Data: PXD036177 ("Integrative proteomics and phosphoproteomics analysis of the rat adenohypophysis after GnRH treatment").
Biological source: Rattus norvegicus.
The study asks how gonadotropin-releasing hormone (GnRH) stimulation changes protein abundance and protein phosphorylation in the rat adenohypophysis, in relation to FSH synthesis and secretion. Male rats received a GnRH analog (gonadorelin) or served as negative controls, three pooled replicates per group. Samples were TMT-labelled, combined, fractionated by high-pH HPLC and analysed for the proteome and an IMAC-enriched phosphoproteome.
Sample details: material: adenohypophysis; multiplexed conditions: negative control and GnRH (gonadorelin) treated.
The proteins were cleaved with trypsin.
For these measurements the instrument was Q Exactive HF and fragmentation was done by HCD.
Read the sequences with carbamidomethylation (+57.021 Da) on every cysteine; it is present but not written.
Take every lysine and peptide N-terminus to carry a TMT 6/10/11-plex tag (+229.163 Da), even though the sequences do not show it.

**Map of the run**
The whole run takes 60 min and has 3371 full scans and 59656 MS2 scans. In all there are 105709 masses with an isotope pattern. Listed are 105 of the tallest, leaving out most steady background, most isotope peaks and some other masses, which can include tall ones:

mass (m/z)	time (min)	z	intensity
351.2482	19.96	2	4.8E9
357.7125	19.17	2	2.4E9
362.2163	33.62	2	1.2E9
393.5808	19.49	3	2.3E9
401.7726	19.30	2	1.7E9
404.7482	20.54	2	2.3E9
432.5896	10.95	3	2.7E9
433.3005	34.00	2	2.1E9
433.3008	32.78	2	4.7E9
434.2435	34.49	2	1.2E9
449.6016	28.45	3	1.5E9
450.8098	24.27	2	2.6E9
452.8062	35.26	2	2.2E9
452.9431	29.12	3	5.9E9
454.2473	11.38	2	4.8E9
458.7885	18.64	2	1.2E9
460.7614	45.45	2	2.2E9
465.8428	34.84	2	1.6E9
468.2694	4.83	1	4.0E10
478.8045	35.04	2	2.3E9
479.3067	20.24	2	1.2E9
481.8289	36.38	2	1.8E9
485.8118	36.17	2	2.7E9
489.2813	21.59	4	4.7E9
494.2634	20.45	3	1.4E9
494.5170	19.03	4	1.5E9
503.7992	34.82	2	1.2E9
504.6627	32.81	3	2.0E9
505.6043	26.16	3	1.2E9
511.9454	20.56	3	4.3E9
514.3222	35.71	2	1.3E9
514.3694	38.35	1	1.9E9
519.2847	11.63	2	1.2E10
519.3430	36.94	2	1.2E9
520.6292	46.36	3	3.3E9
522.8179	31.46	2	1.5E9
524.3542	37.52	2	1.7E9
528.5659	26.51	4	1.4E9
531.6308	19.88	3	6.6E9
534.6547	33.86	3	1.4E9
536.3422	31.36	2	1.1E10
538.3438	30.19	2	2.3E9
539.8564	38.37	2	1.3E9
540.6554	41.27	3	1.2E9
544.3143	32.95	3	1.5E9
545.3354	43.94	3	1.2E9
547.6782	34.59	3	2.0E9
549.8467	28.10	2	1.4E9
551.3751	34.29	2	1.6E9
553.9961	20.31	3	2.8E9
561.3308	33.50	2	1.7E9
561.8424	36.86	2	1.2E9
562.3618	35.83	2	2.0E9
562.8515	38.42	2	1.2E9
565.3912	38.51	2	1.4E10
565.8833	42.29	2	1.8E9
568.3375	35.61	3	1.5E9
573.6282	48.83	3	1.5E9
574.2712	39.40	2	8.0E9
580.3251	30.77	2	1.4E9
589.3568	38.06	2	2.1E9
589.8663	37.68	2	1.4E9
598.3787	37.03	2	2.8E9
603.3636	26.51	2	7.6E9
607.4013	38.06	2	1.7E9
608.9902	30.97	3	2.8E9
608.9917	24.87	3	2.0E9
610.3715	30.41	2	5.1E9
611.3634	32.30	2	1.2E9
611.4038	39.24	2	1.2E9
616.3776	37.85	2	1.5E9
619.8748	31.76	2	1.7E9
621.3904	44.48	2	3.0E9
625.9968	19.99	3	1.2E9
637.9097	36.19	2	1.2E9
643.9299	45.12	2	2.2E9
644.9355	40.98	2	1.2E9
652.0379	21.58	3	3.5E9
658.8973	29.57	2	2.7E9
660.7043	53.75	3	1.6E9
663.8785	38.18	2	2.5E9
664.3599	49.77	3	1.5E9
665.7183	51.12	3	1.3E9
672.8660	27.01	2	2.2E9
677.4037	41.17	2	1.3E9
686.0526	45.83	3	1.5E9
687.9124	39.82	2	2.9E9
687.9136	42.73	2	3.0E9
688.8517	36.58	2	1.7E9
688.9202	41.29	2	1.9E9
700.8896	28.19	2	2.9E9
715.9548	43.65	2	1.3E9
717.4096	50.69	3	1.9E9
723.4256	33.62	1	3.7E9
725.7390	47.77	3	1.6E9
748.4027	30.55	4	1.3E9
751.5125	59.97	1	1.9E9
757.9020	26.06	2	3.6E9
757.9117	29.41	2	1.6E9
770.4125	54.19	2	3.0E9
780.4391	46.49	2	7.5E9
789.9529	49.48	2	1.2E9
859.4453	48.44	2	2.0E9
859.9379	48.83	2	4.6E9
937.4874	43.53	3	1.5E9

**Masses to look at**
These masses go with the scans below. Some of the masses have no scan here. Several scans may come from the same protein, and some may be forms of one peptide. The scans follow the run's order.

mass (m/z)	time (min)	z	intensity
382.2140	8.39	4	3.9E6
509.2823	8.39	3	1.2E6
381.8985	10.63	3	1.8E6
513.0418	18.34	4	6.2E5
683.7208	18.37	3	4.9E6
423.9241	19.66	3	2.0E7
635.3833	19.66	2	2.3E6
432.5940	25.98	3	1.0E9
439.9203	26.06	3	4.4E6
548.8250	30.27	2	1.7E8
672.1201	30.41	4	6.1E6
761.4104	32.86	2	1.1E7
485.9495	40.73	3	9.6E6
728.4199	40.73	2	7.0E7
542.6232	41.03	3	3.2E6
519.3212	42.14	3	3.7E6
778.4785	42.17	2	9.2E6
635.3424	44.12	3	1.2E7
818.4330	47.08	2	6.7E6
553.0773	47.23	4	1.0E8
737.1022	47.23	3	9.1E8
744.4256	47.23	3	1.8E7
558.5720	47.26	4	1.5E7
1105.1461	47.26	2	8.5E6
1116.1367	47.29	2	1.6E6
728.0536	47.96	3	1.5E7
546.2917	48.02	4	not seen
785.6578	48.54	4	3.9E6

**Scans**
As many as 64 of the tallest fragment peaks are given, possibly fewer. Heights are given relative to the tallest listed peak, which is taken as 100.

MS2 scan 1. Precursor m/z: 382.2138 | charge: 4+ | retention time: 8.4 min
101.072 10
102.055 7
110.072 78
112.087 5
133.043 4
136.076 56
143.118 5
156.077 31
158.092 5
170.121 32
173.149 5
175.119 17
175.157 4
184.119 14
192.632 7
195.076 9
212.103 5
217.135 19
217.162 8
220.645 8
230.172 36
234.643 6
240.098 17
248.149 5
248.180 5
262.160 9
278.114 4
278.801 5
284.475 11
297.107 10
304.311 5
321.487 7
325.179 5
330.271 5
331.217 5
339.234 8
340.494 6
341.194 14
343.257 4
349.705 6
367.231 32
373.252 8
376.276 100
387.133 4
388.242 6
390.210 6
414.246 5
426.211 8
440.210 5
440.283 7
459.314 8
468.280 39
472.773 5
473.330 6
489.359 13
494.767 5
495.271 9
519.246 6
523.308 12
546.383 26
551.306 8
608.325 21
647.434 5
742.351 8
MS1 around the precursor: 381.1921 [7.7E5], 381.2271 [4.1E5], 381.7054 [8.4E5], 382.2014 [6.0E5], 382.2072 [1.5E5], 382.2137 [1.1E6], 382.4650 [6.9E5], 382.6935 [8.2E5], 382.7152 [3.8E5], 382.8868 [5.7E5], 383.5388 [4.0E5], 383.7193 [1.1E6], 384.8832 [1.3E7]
Leading candidate: HQSCHTGIK
Est. probability: 99%
Other contenders: n/a
Source protein: Vascular endothelial zinc finger 1 (Vezf1, A0A8I5ZLS0)
Identified fragments: imm. Q (101.07), imm. H (110.07), imm. C(cam) (133.04), b1++ (184.12), intact tag (230.17), b2++ (248.15), a1 (339.23), b1 (367.23), y1 (376.28), b5++ (440.21), y2 (489.36), b7++ (519.25), y3 (546.38), y4 (647.43), b4 (742.35)

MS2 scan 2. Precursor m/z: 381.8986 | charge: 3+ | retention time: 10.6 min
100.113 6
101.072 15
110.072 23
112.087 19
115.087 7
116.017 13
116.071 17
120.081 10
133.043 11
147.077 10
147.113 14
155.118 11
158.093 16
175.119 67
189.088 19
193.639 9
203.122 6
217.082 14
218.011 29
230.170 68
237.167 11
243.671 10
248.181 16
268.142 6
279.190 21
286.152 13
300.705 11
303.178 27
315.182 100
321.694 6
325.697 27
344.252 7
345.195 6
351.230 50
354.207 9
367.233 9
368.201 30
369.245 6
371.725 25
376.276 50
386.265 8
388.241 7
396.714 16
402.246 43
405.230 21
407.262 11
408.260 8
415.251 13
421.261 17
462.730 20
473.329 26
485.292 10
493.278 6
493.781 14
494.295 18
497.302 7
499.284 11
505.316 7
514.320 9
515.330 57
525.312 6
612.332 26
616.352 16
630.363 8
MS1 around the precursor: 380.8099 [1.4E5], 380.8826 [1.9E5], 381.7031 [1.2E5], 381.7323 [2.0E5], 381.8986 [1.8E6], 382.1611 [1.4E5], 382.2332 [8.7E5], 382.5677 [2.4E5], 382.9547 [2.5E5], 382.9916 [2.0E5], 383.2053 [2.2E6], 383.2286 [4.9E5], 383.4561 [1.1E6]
Leading candidate: RQDLVQR
Est. probability: 99%
Other contenders: n/a
Source protein: Folliculin interacting protein 1 (Fnip1, A0A8I6A2V5)
Identified fragments: imm. Q (101.07), imm. R-NH3 (112.09), y1-NH3 (158.09), y1 (175.12), b1++ (193.64), intact tag (230.17), y2-NH3 (286.15), y2 (303.18), b3++ (315.18), b4++ (371.73), y3 (402.25), b5++ (421.26), b6++ (485.29), b2-NH3 (497.30), y4 (515.33), b3-NH3 (612.33), y5 (630.36)

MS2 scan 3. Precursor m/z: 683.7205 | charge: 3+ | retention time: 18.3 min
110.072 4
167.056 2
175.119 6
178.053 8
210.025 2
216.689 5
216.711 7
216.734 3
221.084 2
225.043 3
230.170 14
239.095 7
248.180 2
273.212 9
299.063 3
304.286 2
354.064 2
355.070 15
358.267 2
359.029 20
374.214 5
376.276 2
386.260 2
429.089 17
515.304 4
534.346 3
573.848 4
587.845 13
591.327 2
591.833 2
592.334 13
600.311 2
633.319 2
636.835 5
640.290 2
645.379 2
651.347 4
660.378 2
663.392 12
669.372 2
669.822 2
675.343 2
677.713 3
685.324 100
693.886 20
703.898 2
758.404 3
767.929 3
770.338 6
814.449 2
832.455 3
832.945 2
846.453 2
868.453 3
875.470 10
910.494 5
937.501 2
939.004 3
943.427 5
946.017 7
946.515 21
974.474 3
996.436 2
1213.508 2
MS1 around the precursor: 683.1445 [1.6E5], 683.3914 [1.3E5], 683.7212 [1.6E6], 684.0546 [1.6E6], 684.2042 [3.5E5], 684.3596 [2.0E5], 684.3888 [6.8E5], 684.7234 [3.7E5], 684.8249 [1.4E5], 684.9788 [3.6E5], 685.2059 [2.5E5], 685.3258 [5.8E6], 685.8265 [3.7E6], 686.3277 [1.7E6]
Leading candidate: GVEQSSKPDETGK
Est. probability: 99%
Other contenders: n/a
Source protein: Zinc finger protein 638 (Zfp638, A0ABK0LYF2)
Identified fragments: intact tag (230.17), a2 (358.27), y1 (376.28), b2 (386.26), b3 (515.30), y3 (534.35), b7++ (587.85), y4-H2O (645.38), y8++ (660.38), y4 (663.39), prec-H2O+++ (677.71), b9++ (693.89), y9++ (703.90), b10++ (758.40), y10++ (767.93), y11++ (832.46), y6 (875.47)

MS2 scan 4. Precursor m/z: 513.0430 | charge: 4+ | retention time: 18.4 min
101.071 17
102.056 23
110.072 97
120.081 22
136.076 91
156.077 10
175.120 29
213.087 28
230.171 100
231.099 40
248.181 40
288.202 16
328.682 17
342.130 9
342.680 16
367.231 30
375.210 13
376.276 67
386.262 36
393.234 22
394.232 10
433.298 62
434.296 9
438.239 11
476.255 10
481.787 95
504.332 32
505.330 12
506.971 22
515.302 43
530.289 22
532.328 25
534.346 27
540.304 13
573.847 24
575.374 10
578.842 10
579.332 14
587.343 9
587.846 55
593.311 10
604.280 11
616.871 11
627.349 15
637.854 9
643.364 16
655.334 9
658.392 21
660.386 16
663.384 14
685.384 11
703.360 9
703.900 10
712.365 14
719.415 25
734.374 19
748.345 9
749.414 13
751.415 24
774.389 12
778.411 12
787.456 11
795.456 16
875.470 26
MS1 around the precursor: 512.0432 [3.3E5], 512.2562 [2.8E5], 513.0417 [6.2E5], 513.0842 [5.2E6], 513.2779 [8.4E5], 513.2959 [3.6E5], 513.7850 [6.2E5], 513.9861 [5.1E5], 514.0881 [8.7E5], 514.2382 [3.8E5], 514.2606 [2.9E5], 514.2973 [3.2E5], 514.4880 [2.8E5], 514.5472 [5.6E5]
Same neutral mass as scan 3, at another charge and at about the same time. Shared peaks include that scan's b3, b7++, y1, y3, y4, y6, y8++ and y9++.
Leading candidate: GVEQSSKPDETGK
Est. probability: 99%
Other contenders: n/a
Source protein: Zinc finger protein 638 (Zfp638, A0ABK0LYF2)
Identified fragments: imm. Q (101.07), imm. E (102.06), intact tag (230.17), internal PDE (342.13), y1 (376.28), b2 (386.26), y2 (433.30), y6++ (438.24), b3 (515.30), internal SSK (532.33), y3 (534.35), b7-H2O++ (578.84), b7-NH3++ (579.33), b7++ (587.85), y7++ (616.87), b4 (643.36), y8++ (660.39), y4 (663.38), y9++ (703.90), b10-H2O++ (749.41), y5 (778.41), y6 (875.47)

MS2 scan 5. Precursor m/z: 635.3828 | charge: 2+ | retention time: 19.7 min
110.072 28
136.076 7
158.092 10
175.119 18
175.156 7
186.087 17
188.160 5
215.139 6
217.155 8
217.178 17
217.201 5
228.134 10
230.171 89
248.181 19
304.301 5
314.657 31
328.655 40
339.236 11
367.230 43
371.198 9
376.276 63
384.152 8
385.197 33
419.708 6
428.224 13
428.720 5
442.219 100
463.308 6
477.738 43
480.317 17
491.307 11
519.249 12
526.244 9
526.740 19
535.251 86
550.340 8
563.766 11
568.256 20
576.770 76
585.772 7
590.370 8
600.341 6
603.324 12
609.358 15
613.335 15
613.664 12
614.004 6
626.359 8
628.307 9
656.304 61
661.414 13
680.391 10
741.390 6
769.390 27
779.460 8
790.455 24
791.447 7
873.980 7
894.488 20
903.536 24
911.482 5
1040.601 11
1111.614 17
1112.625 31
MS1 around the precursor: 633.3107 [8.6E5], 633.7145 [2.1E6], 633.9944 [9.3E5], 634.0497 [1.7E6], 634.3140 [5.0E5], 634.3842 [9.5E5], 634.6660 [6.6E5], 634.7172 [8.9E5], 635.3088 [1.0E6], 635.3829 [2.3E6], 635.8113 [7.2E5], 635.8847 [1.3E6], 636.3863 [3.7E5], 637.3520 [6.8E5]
Leading candidate: HIEAVDK
Est. probability: 99%
Other contenders: n/a
Source protein: Zinc finger protein 638 (Zfp638, A0ABK0LYF2)
Identified fragments: imm. H (110.07), intact tag (230.17), a1 (339.24), b1 (367.23), y1 (376.28), b2 (480.32), y2 (491.31), y3 (590.37), b3 (609.36), y4 (661.41), b4 (680.39), b5 (779.46), y5 (790.46), b6 (894.49), y6 (903.54)

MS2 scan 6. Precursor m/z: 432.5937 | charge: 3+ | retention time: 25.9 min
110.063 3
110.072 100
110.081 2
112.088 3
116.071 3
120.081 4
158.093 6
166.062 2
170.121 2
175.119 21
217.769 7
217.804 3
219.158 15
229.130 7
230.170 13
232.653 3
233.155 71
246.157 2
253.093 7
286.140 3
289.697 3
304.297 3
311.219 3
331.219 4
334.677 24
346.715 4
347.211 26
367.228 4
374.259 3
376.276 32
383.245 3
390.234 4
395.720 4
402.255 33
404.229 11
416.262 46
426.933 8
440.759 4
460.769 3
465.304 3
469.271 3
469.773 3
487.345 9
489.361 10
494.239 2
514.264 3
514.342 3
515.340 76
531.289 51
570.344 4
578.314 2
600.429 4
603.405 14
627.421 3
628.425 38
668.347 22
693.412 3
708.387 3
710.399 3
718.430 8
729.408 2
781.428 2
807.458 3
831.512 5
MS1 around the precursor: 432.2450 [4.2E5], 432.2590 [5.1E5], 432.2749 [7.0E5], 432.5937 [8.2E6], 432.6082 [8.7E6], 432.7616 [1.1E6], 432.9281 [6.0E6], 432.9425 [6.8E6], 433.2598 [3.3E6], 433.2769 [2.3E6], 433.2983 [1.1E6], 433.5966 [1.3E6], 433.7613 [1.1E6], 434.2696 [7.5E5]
Leading candidate: TALIHDGLAR
Est. probability: 60%
Other contenders: TAIIHDGLAR, 35%
Source protein: Small ribosomal subunit protein eS12 (Rps12, P63324)
Identified fragments, assuming the first: imm. H (110.07), imm. R-NH3 (112.09), y1-NH3 (158.09), y1 (175.12), y2-NH3 (229.13), intact tag (230.17), y2 (246.16), internal HD (253.09), internal DGL (286.14), b1 (331.22), y6++ (334.68), a2 (374.26), b5++ (383.25), b2 (402.26), y4 (416.26), b6++ (440.76), b7++ (469.27), b7++ isotope (469.77), a3 (487.35), y5-NH3 (514.26), b3 (515.34), y5 (531.29), a4 (600.43), b4 (628.43), y6 (668.35), y7 (781.43)

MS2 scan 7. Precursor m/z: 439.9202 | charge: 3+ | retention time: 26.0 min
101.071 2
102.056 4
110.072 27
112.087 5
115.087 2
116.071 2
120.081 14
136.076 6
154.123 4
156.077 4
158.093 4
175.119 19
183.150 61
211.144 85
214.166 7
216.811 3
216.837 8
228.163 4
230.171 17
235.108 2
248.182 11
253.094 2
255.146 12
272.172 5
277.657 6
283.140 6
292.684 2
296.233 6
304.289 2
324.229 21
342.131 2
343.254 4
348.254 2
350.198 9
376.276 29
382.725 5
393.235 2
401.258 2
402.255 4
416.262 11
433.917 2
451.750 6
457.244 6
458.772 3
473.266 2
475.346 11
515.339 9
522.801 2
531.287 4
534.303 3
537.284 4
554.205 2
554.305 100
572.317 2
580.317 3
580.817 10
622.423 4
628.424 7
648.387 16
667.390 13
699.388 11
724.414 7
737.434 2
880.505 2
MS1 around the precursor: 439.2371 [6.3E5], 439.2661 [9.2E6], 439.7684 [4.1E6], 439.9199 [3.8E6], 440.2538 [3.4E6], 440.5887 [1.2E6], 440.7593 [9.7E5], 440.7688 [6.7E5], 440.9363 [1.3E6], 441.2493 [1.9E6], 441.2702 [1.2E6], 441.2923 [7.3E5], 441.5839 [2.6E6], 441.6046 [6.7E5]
Leading candidate: TALIHDGLAR with a sodium ion in place of a proton (+21.982 Da) (unlocalised)
Est. probability: 15%
Other contenders: TAIIHDGLAR with a sodium ion in place of a proton (+21.982 Da) (unlocalised), 15%
Source protein: Small ribosomal subunit protein eS12 (Rps12, P63324), if the peptide is right
Identified fragments, assuming the first: imm. H (110.07), imm. R-NH3 (112.09), y1-NH3 (158.09), y1 (175.12), intact tag (230.17), b2 (402.26), y4 (416.26), prec-H2O+++ (433.92), b6++ (451.75), b3 (515.34), b9++ (572.32), b4 (628.42)

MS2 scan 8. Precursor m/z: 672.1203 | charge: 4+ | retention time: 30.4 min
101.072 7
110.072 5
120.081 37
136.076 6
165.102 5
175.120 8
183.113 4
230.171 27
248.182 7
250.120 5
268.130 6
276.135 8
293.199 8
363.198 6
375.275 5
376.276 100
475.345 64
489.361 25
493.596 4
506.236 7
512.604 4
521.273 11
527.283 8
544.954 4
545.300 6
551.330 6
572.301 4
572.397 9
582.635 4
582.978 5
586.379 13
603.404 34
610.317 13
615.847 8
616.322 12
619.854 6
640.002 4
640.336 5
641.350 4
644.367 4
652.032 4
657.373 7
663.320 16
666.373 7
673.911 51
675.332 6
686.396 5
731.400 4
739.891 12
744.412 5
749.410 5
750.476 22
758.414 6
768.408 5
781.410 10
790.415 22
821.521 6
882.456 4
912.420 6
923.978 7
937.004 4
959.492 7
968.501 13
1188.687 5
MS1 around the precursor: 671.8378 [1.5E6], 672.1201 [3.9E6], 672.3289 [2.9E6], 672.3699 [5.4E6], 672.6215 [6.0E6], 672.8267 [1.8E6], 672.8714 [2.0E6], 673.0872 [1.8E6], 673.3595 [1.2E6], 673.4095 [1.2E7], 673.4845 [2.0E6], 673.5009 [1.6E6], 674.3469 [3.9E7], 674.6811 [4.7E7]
Leading candidate: YVHKDETM(+15.99)TPSTAFQVK
Est. probability: 99%
Other contenders: n/a
Source protein: Contactin-1 (Cntn1, Q63198)
Identified fragments: imm. Q (101.07), imm. H (110.07), imm. F (120.08), imm. Y (136.08), intact tag (230.17), internal FQ (276.14), y1 (376.28), y2 (475.35), b8+++ (493.60), b9+++ (527.28), b5++ (551.33), y3-NH3 (586.38), y3 (603.40), b6++ (615.85), b7-H2O++ (657.37), b7++ (666.37), b8++ (739.89), y4 (750.48), b9-H2O++ (781.41), b9++ (790.42), b11++ (882.46), b12-H2O++ (923.98), b13-H2O++ (959.49), b13++ (968.50)

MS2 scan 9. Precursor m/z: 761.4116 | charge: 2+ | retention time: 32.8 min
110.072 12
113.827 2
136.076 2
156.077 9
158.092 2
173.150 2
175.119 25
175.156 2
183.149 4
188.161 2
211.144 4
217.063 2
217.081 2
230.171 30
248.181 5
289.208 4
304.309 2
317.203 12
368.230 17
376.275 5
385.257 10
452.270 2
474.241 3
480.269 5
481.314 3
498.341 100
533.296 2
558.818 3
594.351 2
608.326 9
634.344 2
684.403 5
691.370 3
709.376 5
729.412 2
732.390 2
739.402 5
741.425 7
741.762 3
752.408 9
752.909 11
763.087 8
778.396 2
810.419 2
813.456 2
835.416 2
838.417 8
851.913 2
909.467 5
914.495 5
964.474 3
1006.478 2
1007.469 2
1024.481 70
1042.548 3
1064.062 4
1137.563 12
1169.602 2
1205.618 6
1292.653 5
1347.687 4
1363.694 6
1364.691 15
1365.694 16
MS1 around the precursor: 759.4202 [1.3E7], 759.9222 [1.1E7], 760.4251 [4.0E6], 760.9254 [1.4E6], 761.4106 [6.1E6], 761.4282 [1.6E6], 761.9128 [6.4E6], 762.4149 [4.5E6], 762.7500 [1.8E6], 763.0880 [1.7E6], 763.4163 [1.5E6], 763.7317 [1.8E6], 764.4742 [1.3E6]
Leading candidate: SYQTEADLPIR
Est. probability: 99%
Other contenders: n/a
Source protein: Zinc finger protein 638 (Zfp638, A0ABK0LYF2)
Identified fragments: imm. Y (136.08), y1-NH3 (158.09), y1 (175.12), internal LP-CO (183.15), internal LP (211.14), intact tag (230.17), a1 (289.21), b1 (317.20), y3-NH3 (368.23), y3 (385.26), a2 (452.27), b2 (480.27), y4-NH3 (481.31), y4 (498.34), b3 (608.33), y6 (684.40), b4 (709.38), prec-H2O++ (752.41), prec-H2O++ isotope (752.91), a5 (810.42), b5 (838.42), y8 (914.50), b7-H2O (1006.48), b7 (1024.48), y9 (1042.55), b8 (1137.56), y10 (1205.62)

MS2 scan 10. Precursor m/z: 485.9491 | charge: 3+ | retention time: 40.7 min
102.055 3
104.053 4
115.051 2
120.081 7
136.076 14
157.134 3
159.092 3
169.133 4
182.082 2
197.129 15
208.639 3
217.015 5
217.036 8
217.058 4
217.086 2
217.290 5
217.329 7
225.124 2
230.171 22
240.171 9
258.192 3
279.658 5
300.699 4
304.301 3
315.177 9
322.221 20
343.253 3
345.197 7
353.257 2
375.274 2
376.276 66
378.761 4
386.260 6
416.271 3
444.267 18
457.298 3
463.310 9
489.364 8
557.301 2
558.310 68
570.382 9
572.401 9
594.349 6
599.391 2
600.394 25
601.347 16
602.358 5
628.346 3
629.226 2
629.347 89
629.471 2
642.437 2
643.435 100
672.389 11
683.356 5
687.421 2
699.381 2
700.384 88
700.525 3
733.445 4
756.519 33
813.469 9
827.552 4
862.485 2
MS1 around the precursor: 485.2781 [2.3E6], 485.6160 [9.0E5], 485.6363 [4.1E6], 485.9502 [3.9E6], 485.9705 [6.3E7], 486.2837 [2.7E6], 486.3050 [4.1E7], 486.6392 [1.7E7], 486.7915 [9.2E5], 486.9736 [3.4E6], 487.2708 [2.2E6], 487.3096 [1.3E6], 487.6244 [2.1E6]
Leading candidate: LINYEMSK
Est. probability: 90%
Other contenders: n/a
Source protein: Mitochondrial pyruvate carrier 1 (Mpc1, P63031)
Identified fragments: imm. E (102.06), imm. M (104.05), imm. Y (136.08), intact tag (230.17), b1 (343.25), y1 (376.28), y2 (463.31), y7++ (557.30), b3 (570.38), y3 (594.35), b4 (733.45), b5 (862.49)

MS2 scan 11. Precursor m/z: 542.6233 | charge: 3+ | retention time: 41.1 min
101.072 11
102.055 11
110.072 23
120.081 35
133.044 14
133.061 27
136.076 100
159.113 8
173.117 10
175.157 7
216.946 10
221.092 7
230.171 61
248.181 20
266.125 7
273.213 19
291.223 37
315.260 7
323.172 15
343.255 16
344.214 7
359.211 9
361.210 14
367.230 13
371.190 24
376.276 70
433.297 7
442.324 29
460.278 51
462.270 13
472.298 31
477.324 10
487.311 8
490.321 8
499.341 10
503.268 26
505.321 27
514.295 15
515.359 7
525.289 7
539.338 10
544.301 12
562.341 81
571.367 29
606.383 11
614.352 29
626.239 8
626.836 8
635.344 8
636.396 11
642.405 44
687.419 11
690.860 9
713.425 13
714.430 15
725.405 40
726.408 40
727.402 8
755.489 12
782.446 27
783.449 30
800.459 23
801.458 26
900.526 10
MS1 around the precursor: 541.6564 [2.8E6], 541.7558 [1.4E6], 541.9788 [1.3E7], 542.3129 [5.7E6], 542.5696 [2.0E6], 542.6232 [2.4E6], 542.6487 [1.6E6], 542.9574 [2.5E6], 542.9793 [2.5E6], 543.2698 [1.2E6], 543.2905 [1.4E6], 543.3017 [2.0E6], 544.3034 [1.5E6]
Leading candidate: LVEALCAEHQIN
Est. probability: 99%
Other contenders: n/a
Source protein: a variant or close relative of Small ribosomal subunit protein eS12 (Rps12, P63324)
Identified fragments: imm. Q (101.07), imm. E (102.06), imm. H (110.07), imm. C(cam) (133.04), y1 (133.06), intact tag (230.17), a1 (315.26), b1 (343.26), b2 (442.32), b3 (571.37), b9++ (626.84), b4 (642.41), b10++ (690.86), b5 (755.49)

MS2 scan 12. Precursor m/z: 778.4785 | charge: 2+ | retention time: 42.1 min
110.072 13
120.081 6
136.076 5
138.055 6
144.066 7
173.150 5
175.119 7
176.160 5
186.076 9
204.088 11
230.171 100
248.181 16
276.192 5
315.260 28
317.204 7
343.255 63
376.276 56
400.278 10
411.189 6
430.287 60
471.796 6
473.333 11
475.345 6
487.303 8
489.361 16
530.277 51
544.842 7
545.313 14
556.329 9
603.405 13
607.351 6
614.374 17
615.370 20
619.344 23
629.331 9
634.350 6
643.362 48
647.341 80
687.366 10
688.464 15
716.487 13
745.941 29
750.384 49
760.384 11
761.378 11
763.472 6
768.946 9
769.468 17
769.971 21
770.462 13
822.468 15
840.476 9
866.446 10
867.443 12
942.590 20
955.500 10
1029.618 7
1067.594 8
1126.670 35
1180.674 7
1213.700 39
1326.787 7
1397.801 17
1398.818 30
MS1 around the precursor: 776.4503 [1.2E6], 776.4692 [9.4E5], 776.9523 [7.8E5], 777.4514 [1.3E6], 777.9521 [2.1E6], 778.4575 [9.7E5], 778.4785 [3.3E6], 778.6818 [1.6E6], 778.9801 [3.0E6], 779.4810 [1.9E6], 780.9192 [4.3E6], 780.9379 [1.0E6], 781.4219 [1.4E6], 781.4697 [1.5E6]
Leading candidate: ISPSPELNLK
Est. probability: 99%
Other contenders: n/a
Source protein: Zinc finger protein 638 (Zfp638, A0ABK0LYF2)
Identified fragments: intact tag (230.17), a1 (315.26), b1 (343.26), y1 (376.28), internal PSPE (411.19), b2 (430.29), y6++ (471.80), y2 (489.36), y3 (603.41), y9++ (607.35), b4 (614.37), y4 (716.49), prec-H2O++ (769.47), prec-NH3++ (769.97), b6 (840.48), y6 (942.59), y7 (1029.62), b8 (1067.59), y8 (1126.67), b9 (1180.67), y9 (1213.70)

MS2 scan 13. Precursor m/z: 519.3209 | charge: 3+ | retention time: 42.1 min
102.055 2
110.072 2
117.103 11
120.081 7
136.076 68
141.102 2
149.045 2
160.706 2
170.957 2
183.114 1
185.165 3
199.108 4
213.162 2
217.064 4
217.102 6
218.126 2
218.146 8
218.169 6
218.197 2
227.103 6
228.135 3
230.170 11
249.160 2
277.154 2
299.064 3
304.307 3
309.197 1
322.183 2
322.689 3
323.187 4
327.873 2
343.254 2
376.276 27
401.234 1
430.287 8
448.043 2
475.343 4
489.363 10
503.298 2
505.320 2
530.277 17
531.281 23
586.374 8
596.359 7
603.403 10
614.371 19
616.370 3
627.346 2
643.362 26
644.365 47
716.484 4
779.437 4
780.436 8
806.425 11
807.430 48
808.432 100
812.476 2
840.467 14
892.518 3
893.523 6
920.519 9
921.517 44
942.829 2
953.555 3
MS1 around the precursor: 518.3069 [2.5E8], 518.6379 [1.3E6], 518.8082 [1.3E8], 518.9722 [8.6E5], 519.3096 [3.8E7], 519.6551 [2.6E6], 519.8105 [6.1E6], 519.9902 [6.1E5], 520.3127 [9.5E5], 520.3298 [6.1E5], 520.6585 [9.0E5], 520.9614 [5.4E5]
The same neutral mass as scan 12, in a different charge state and at about the same time. Shared peaks include scan 12's b1, b2, b4, b6, y1, y2, y3 and y4.
Leading candidate: ISPSPELNLK
Est. probability: 99%
Other contenders: n/a
Source protein: Zinc finger protein 638 (Zfp638, A0ABK0LYF2)
Identified fragments: imm. E (102.06), intact tag (230.17), b1 (343.25), y1 (376.28), b2 (430.29), y2 (489.36), y3-NH3 (586.37), b4-H2O (596.36), y3 (603.40), b4 (614.37), y4 (716.48), a6 (812.48), b6 (840.47), b7 (953.56)

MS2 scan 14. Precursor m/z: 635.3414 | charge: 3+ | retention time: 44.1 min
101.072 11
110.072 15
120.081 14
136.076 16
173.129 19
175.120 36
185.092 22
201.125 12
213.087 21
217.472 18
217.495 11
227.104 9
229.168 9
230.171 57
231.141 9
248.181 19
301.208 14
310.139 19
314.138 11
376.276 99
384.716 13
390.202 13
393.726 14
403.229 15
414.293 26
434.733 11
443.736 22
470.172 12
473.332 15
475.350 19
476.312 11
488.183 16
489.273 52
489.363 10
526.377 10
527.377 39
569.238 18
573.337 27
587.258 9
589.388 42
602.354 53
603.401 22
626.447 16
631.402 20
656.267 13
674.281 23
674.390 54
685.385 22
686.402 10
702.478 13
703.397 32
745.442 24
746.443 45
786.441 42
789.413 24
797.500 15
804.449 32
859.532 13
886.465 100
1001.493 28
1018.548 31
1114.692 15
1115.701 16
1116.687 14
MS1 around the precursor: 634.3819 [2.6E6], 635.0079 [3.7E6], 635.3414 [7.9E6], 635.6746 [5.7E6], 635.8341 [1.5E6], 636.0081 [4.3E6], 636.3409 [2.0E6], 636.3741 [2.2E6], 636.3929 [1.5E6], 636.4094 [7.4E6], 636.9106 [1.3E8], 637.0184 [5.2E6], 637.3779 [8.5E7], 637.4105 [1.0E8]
Leading candidate: CVLTTVDPDTGIIDR
Est. probability: 99%
Other contenders: n/a
Source protein: Mitochondrial amidoxime reducing component 2 (Mtarc2, O88994)
Identified fragments: y1 (175.12), intact tag (230.17), internal PDT (314.14), b1 (390.20), y3 (403.23), y8-H2O++ (434.73), y8++ (443.74), b2 (489.27), y5 (573.34), b3 (602.35), y6 (674.39), b4 (703.40), b5-H2O (786.44), y7 (789.41), b5 (804.45), y8 (886.47), y9 (1001.49), b7 (1018.55)

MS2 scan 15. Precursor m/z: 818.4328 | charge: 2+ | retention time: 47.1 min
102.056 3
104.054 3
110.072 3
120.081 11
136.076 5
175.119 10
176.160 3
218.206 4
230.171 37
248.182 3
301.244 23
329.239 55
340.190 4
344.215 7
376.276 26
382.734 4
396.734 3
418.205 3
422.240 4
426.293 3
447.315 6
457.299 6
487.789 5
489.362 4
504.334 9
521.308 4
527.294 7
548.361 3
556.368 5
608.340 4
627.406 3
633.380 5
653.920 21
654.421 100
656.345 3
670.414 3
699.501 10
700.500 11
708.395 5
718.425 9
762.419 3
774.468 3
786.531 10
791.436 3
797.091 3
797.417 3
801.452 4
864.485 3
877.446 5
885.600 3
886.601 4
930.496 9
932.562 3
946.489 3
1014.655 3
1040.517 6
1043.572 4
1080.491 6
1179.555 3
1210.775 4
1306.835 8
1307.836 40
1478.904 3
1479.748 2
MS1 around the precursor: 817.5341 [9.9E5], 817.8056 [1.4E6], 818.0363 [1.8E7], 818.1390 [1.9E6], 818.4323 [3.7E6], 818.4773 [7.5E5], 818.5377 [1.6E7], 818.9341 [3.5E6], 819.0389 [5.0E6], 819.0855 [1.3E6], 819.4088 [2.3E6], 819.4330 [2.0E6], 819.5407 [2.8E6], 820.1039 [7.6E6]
Leading candidate: NLVAFVSEEAGDR
Est. probability: 90%
Other contenders: n/a
Source protein: RCG42703, isoform CRA_a (Psmg3, A6K1T8)
Identified fragments: imm. E (102.06), imm. F (120.08), y1 (175.12), intact tag (230.17), b1 (344.22), y4 (418.21), b2 (457.30), b3 (556.37), b4 (627.41), b5 (774.47), y10 (1080.49), y11 (1179.56)
Looks chimeric with: VPPVQVSPLIK/2 at m/z 818.03, with y1 (376.28), b2 (426.29), y2 (489.36), y4 (699.50), y5 (786.53), y6 (885.60), y10 (1306.84)

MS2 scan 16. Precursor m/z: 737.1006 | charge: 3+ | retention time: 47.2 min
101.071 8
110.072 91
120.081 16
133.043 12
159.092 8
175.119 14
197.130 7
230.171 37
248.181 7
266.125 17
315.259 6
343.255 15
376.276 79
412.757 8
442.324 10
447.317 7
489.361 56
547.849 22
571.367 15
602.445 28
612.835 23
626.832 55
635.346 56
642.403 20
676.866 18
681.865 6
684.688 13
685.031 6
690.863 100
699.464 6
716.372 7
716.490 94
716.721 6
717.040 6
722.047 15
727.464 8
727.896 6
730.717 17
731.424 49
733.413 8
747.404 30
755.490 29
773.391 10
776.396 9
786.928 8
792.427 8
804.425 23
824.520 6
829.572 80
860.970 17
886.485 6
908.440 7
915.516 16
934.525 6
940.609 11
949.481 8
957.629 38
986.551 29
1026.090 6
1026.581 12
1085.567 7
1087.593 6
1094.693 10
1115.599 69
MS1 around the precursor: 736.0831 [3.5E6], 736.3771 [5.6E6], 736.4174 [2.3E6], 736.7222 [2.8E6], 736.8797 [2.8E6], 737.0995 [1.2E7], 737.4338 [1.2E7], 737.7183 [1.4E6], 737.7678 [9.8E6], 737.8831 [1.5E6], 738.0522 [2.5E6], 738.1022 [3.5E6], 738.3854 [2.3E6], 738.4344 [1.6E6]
Against scan 11, the neutral mass is about 583.43 Da heavier. Recurring here: scan 11's b1, b2, b3, b4, b5, b9++ and b10++. Moved by the same mass: scan 11's y1 to 716.49 (y4 here).
Leading candidate: LVEALCAEHQINLIK
Est. probability: 99%
Other contenders: n/a
Source protein: a variant or close relative of Small ribosomal subunit protein eS12 (Rps12, P63324)
Identified fragments: imm. Q (101.07), imm. H (110.07), imm. C(cam) (133.04), intact tag (230.17), internal HQ (266.13), a1 (315.26), b1 (343.26), y1 (376.28), b2 (442.32), y2 (489.36), y7++ (547.85), b3 (571.37), y3 (602.45), b9++ (626.83), b4 (642.40), b10++ (690.86), y4-NH3 (699.46), y4 (716.49), prec-NH3+++ (731.42), b11++ (747.40), b5 (755.49), b12++ (804.43), y5 (829.57), b13++ (860.97), b6 (915.52), y6-NH3 (940.61), y6 (957.63), b7 (986.55), y7 (1094.69), b8 (1115.60)

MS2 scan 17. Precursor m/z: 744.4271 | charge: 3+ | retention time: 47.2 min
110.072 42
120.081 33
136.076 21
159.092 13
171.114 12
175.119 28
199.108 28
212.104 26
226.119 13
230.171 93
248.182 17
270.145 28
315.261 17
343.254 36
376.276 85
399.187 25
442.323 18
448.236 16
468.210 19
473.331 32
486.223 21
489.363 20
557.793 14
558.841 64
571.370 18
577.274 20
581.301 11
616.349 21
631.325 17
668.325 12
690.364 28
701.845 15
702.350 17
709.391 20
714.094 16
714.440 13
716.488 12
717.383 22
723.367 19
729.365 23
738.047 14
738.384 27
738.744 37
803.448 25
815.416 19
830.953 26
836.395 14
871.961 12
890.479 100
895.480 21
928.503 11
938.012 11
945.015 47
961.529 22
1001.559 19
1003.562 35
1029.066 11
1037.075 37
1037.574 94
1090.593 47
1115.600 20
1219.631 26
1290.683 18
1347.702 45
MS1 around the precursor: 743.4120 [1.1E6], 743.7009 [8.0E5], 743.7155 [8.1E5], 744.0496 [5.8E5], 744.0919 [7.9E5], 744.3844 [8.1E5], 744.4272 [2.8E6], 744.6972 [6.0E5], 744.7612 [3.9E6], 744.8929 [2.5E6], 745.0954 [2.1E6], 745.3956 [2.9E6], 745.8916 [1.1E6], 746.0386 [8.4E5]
Leading candidate: no confident match

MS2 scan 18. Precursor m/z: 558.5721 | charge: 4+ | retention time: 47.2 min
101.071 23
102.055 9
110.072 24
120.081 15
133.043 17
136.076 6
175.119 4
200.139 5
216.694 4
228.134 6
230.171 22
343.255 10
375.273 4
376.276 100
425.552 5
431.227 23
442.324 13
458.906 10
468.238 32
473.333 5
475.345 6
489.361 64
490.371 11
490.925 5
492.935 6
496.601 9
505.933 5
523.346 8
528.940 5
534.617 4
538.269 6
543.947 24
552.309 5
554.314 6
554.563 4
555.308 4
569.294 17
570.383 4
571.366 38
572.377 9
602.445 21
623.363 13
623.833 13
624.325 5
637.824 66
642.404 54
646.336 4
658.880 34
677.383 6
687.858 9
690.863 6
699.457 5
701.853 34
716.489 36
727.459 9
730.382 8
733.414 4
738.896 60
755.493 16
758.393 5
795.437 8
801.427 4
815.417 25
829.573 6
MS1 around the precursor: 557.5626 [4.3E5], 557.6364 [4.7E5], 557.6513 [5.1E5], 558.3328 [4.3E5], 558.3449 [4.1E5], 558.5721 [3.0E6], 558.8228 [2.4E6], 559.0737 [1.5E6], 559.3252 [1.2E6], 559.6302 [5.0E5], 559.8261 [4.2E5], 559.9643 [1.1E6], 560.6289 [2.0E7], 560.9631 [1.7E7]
Relative to scan 16, the neutral mass is about 21.98 Da heavier. Recurring here: scan 16's b3, b4, b5, y1, y2, y3, y4 and y5. Shifted by that mass, divided by the ion's charge: scan 16's b9++ to 637.82, b10++ to 701.85, b11++ to 758.39, b12++ to 815.42.
Leading candidate: LVEALCAEHQINLIK, carrying a sodium ion in place of a proton (+21.982 Da) at an undetermined site
Est. probability: 90%
Other contenders: n/a
Source protein: a variant or close relative of Small ribosomal subunit protein eS12 (Rps12, P63324)
Identified fragments: imm. Q (101.07), imm. E (102.06), imm. H (110.07), imm. C(cam) (133.04), internal IN-CO (200.14), internal IN (228.13), intact tag (230.17), b1 (343.26), y1 (376.28), b2 (442.32), y2 (489.36), y10+++ (492.94), b3 (571.37), y3 (602.45), y8++ (623.36), b9++ (637.82), b4 (642.40), y9++ (658.88), y4-NH3 (699.46), b10++ (701.85), y4 (716.49), y10-NH3++ (730.38), y10++ (738.90), b5 (755.49), b11++ (758.39), y11++ (795.44), b12++ (815.42), y5 (829.57)

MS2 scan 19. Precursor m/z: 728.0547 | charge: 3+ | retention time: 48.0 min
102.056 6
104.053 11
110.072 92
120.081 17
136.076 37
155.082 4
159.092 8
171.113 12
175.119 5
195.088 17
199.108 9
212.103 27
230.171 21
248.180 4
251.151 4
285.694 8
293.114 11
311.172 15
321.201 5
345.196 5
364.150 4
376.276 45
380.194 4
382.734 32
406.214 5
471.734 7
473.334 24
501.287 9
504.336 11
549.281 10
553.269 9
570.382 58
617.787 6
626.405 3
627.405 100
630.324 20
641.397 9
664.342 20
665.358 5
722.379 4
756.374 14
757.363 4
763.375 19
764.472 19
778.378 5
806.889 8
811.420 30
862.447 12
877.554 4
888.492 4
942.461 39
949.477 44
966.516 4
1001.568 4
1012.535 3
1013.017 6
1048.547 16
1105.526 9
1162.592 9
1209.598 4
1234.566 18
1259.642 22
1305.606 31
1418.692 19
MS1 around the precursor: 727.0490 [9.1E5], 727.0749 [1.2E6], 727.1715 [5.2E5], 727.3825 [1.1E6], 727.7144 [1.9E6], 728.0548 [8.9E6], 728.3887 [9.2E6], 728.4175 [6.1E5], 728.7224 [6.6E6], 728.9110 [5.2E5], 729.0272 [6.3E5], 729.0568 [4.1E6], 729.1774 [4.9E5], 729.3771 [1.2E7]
Leading candidate: DGVYFMYEALHGPPK
Est. probability: 99%
Other contenders: n/a
Source protein: Adenylosuccinate synthetase (Adss1, A0A8I6G9X7)
Identified fragments: imm. E (102.06), imm. M (104.05), imm. H (110.07), imm. F (120.08), imm. Y (136.08), internal GP (155.08), internal HG (195.09), intact tag (230.17), internal LH (251.15), y3++ (285.69), internal YE (293.11), b1 (345.20), internal YEA (364.15), y1 (376.28), y5++ (382.73), y2 (473.33), b3 (501.29), y3 (570.38), y4 (627.41), prec-NH3+++ (722.38), b11++ (778.38), b12++ (806.89), b5 (811.42), y6 (877.55), b6 (942.46), b7 (1105.53), b8 (1234.57), b9 (1305.61), b10 (1418.69)

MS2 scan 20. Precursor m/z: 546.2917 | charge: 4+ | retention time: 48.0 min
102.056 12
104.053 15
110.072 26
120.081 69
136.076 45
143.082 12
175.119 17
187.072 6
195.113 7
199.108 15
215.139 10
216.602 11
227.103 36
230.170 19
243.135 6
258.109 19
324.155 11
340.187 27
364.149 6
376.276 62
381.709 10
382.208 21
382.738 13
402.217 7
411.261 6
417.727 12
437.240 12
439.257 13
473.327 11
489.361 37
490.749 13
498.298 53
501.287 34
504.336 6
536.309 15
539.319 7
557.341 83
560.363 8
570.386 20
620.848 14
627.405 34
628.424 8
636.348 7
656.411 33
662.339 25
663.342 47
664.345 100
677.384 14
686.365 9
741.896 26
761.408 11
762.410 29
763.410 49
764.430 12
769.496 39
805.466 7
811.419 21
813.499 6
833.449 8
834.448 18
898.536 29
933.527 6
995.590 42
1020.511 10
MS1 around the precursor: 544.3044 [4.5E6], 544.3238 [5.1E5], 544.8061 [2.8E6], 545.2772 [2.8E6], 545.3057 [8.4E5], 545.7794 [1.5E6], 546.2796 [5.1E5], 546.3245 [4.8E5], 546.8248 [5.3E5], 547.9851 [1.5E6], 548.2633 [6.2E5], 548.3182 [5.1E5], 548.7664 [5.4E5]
Same neutral mass as scan 19, in a different charge state and at about the same time. The peaks in common include scan 19's b3, b5, y1, y2, y3, y4 and y5++.
Leading candidate: DGVYFMYEALHGPPK
Est. probability: 99%
Other contenders: n/a
Source protein: Adenylosuccinate synthetase (Adss1, A0A8I6G9X7)
Identified fragments: imm. E (102.06), imm. M (104.05), imm. H (110.07), imm. F (120.08), imm. Y (136.08), intact tag (230.17), internal YEA (364.15), y1 (376.28), y5++ (382.74), b2 (402.22), y2 (473.33), b3 (501.29), y8++ (539.32), y3 (570.39), y9++ (620.85), y4 (627.41), b4 (664.35), y10++ (686.37), b5 (811.42)

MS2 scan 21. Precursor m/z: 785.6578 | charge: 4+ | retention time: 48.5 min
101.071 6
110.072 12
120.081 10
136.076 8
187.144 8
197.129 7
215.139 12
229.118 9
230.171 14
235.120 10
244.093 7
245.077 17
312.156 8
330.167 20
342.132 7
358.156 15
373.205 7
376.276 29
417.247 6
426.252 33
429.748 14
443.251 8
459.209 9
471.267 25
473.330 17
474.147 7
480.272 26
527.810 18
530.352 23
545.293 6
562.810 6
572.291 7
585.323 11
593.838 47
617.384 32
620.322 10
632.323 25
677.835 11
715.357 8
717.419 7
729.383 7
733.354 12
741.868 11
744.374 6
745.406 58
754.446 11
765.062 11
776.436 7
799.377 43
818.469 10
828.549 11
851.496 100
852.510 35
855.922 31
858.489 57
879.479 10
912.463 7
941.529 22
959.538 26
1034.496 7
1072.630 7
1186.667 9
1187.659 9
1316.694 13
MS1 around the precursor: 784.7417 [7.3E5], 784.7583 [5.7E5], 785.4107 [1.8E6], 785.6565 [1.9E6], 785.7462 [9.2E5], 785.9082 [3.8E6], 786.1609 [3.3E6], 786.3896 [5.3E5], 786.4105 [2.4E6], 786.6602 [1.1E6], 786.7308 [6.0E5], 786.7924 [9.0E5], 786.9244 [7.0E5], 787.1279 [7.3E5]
Leading candidate: NSNSLLTLDELIDQDDCIPHSGPK
Est. probability: 99%
Other contenders: n/a
Source protein: Zinc finger protein 638 (Zfp638, A0ABK0LYF2)
Identified fragments: imm. Q (101.07), imm. H (110.07), internal LT-CO (187.14), internal LT-H2O (197.13), internal LT (215.14), internal LD (229.12), intact tag (230.17), internal PH (235.12), internal DQ (244.09), internal DE (245.08), internal TLD-H2O (312.16), internal TLD (330.17), y1 (376.28), y6-H2O++ (417.25), y6++ (426.25), internal LTLD (443.25), internal TLDE (459.21), y2 (473.33), internal DQDD (474.15), y3 (530.35), b3 (545.29), y8++ (562.81), y4 (617.38), y9++ (620.32), b4 (632.32), y10++ (677.84), y11-NH3++ (733.35), y11++ (741.87), b5 (745.41), y5 (754.45), y12++ (799.38), y6 (851.50), y13++ (855.92), b6 (858.49), y14++ (912.46), b7-H2O (941.53), b7 (959.54), y16++ (1034.50), b8 (1072.63), b9 (1187.66), b10 (1316.69)

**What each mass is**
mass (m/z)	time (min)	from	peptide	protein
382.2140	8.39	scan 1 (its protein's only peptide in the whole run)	HQSCHTGIK	Vezf1 (rests on one peptide)
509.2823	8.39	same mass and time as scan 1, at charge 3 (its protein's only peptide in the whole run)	HQSCHTGIK	Vezf1 (rests on one peptide)
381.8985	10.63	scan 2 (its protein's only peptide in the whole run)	RQDLVQR	Fnip1 (rests on one peptide)
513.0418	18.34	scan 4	GVEQSSKPDETGK	Zfp638
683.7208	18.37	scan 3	GVEQSSKPDETGK	Zfp638
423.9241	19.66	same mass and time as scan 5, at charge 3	HIEAVDK	Zfp638
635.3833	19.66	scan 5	HIEAVDK	Zfp638
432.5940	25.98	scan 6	TALIHDGLAR (I or L uncertain)	Rps12
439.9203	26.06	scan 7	TALIHDGLAR and a sodium ion in place of a proton (+21.982 Da), position not fixed by the fragments (only a guess)	Rps12, if the peptide is right
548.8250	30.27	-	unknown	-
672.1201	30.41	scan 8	YVHKDETM(+15.99)TPSTAFQVK	Cntn1
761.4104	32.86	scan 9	SYQTEADLPIR	Zfp638
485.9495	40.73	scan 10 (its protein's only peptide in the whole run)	LINYEMSK	Mpc1 (rests on one peptide)
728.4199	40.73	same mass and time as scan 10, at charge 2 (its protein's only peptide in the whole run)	LINYEMSK	Mpc1 (rests on one peptide)
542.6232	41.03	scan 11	LVEALCAEHQIN	a variant or close relative of Rps12
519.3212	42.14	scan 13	ISPSPELNLK	Zfp638
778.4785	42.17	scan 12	ISPSPELNLK	Zfp638
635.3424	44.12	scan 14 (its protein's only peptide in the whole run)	CVLTTVDPDTGIIDR	Mtarc2 (rests on one peptide)
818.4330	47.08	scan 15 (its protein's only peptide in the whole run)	NLVAFVSEEAGDR	Psmg3 (rests on one peptide)
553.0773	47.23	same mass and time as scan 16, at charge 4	LVEALCAEHQINLIK	a variant or close relative of Rps12
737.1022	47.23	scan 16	LVEALCAEHQINLIK	a variant or close relative of Rps12
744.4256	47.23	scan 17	unknown	-
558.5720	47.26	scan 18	LVEALCAEHQINLIK with a sodium ion in place of a proton (+21.982 Da) (unlocalised)	a variant or close relative of Rps12
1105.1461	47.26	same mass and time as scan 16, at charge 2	LVEALCAEHQINLIK	a variant or close relative of Rps12
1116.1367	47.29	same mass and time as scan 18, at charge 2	LVEALCAEHQINLIK with a sodium ion in place of a proton (+21.982 Da) (unlocalised)	a variant or close relative of Rps12
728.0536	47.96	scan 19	DGVYFMYEALHGPPK	Adss1
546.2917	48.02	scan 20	DGVYFMYEALHGPPK	Adss1
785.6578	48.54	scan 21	NSNSLLTLDELIDQDDCIPHSGPK	Zfp638

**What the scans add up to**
- Scans 3, 4, 5, 9, 12, 13 and 21: 5 peptides of Zinc finger protein 638 (Zfp638, A0ABK0LYF2). These scans cover residues 466-476, 693-699, 1456-1468, 1659-1668 and 1723-1746 of its 2017 residues.
- Scans 6, 11, 16 and 18: 3 peptides of Small ribosomal subunit protein eS12 (Rps12, P63324) or of its close relatives. Scan 7 may belong here too.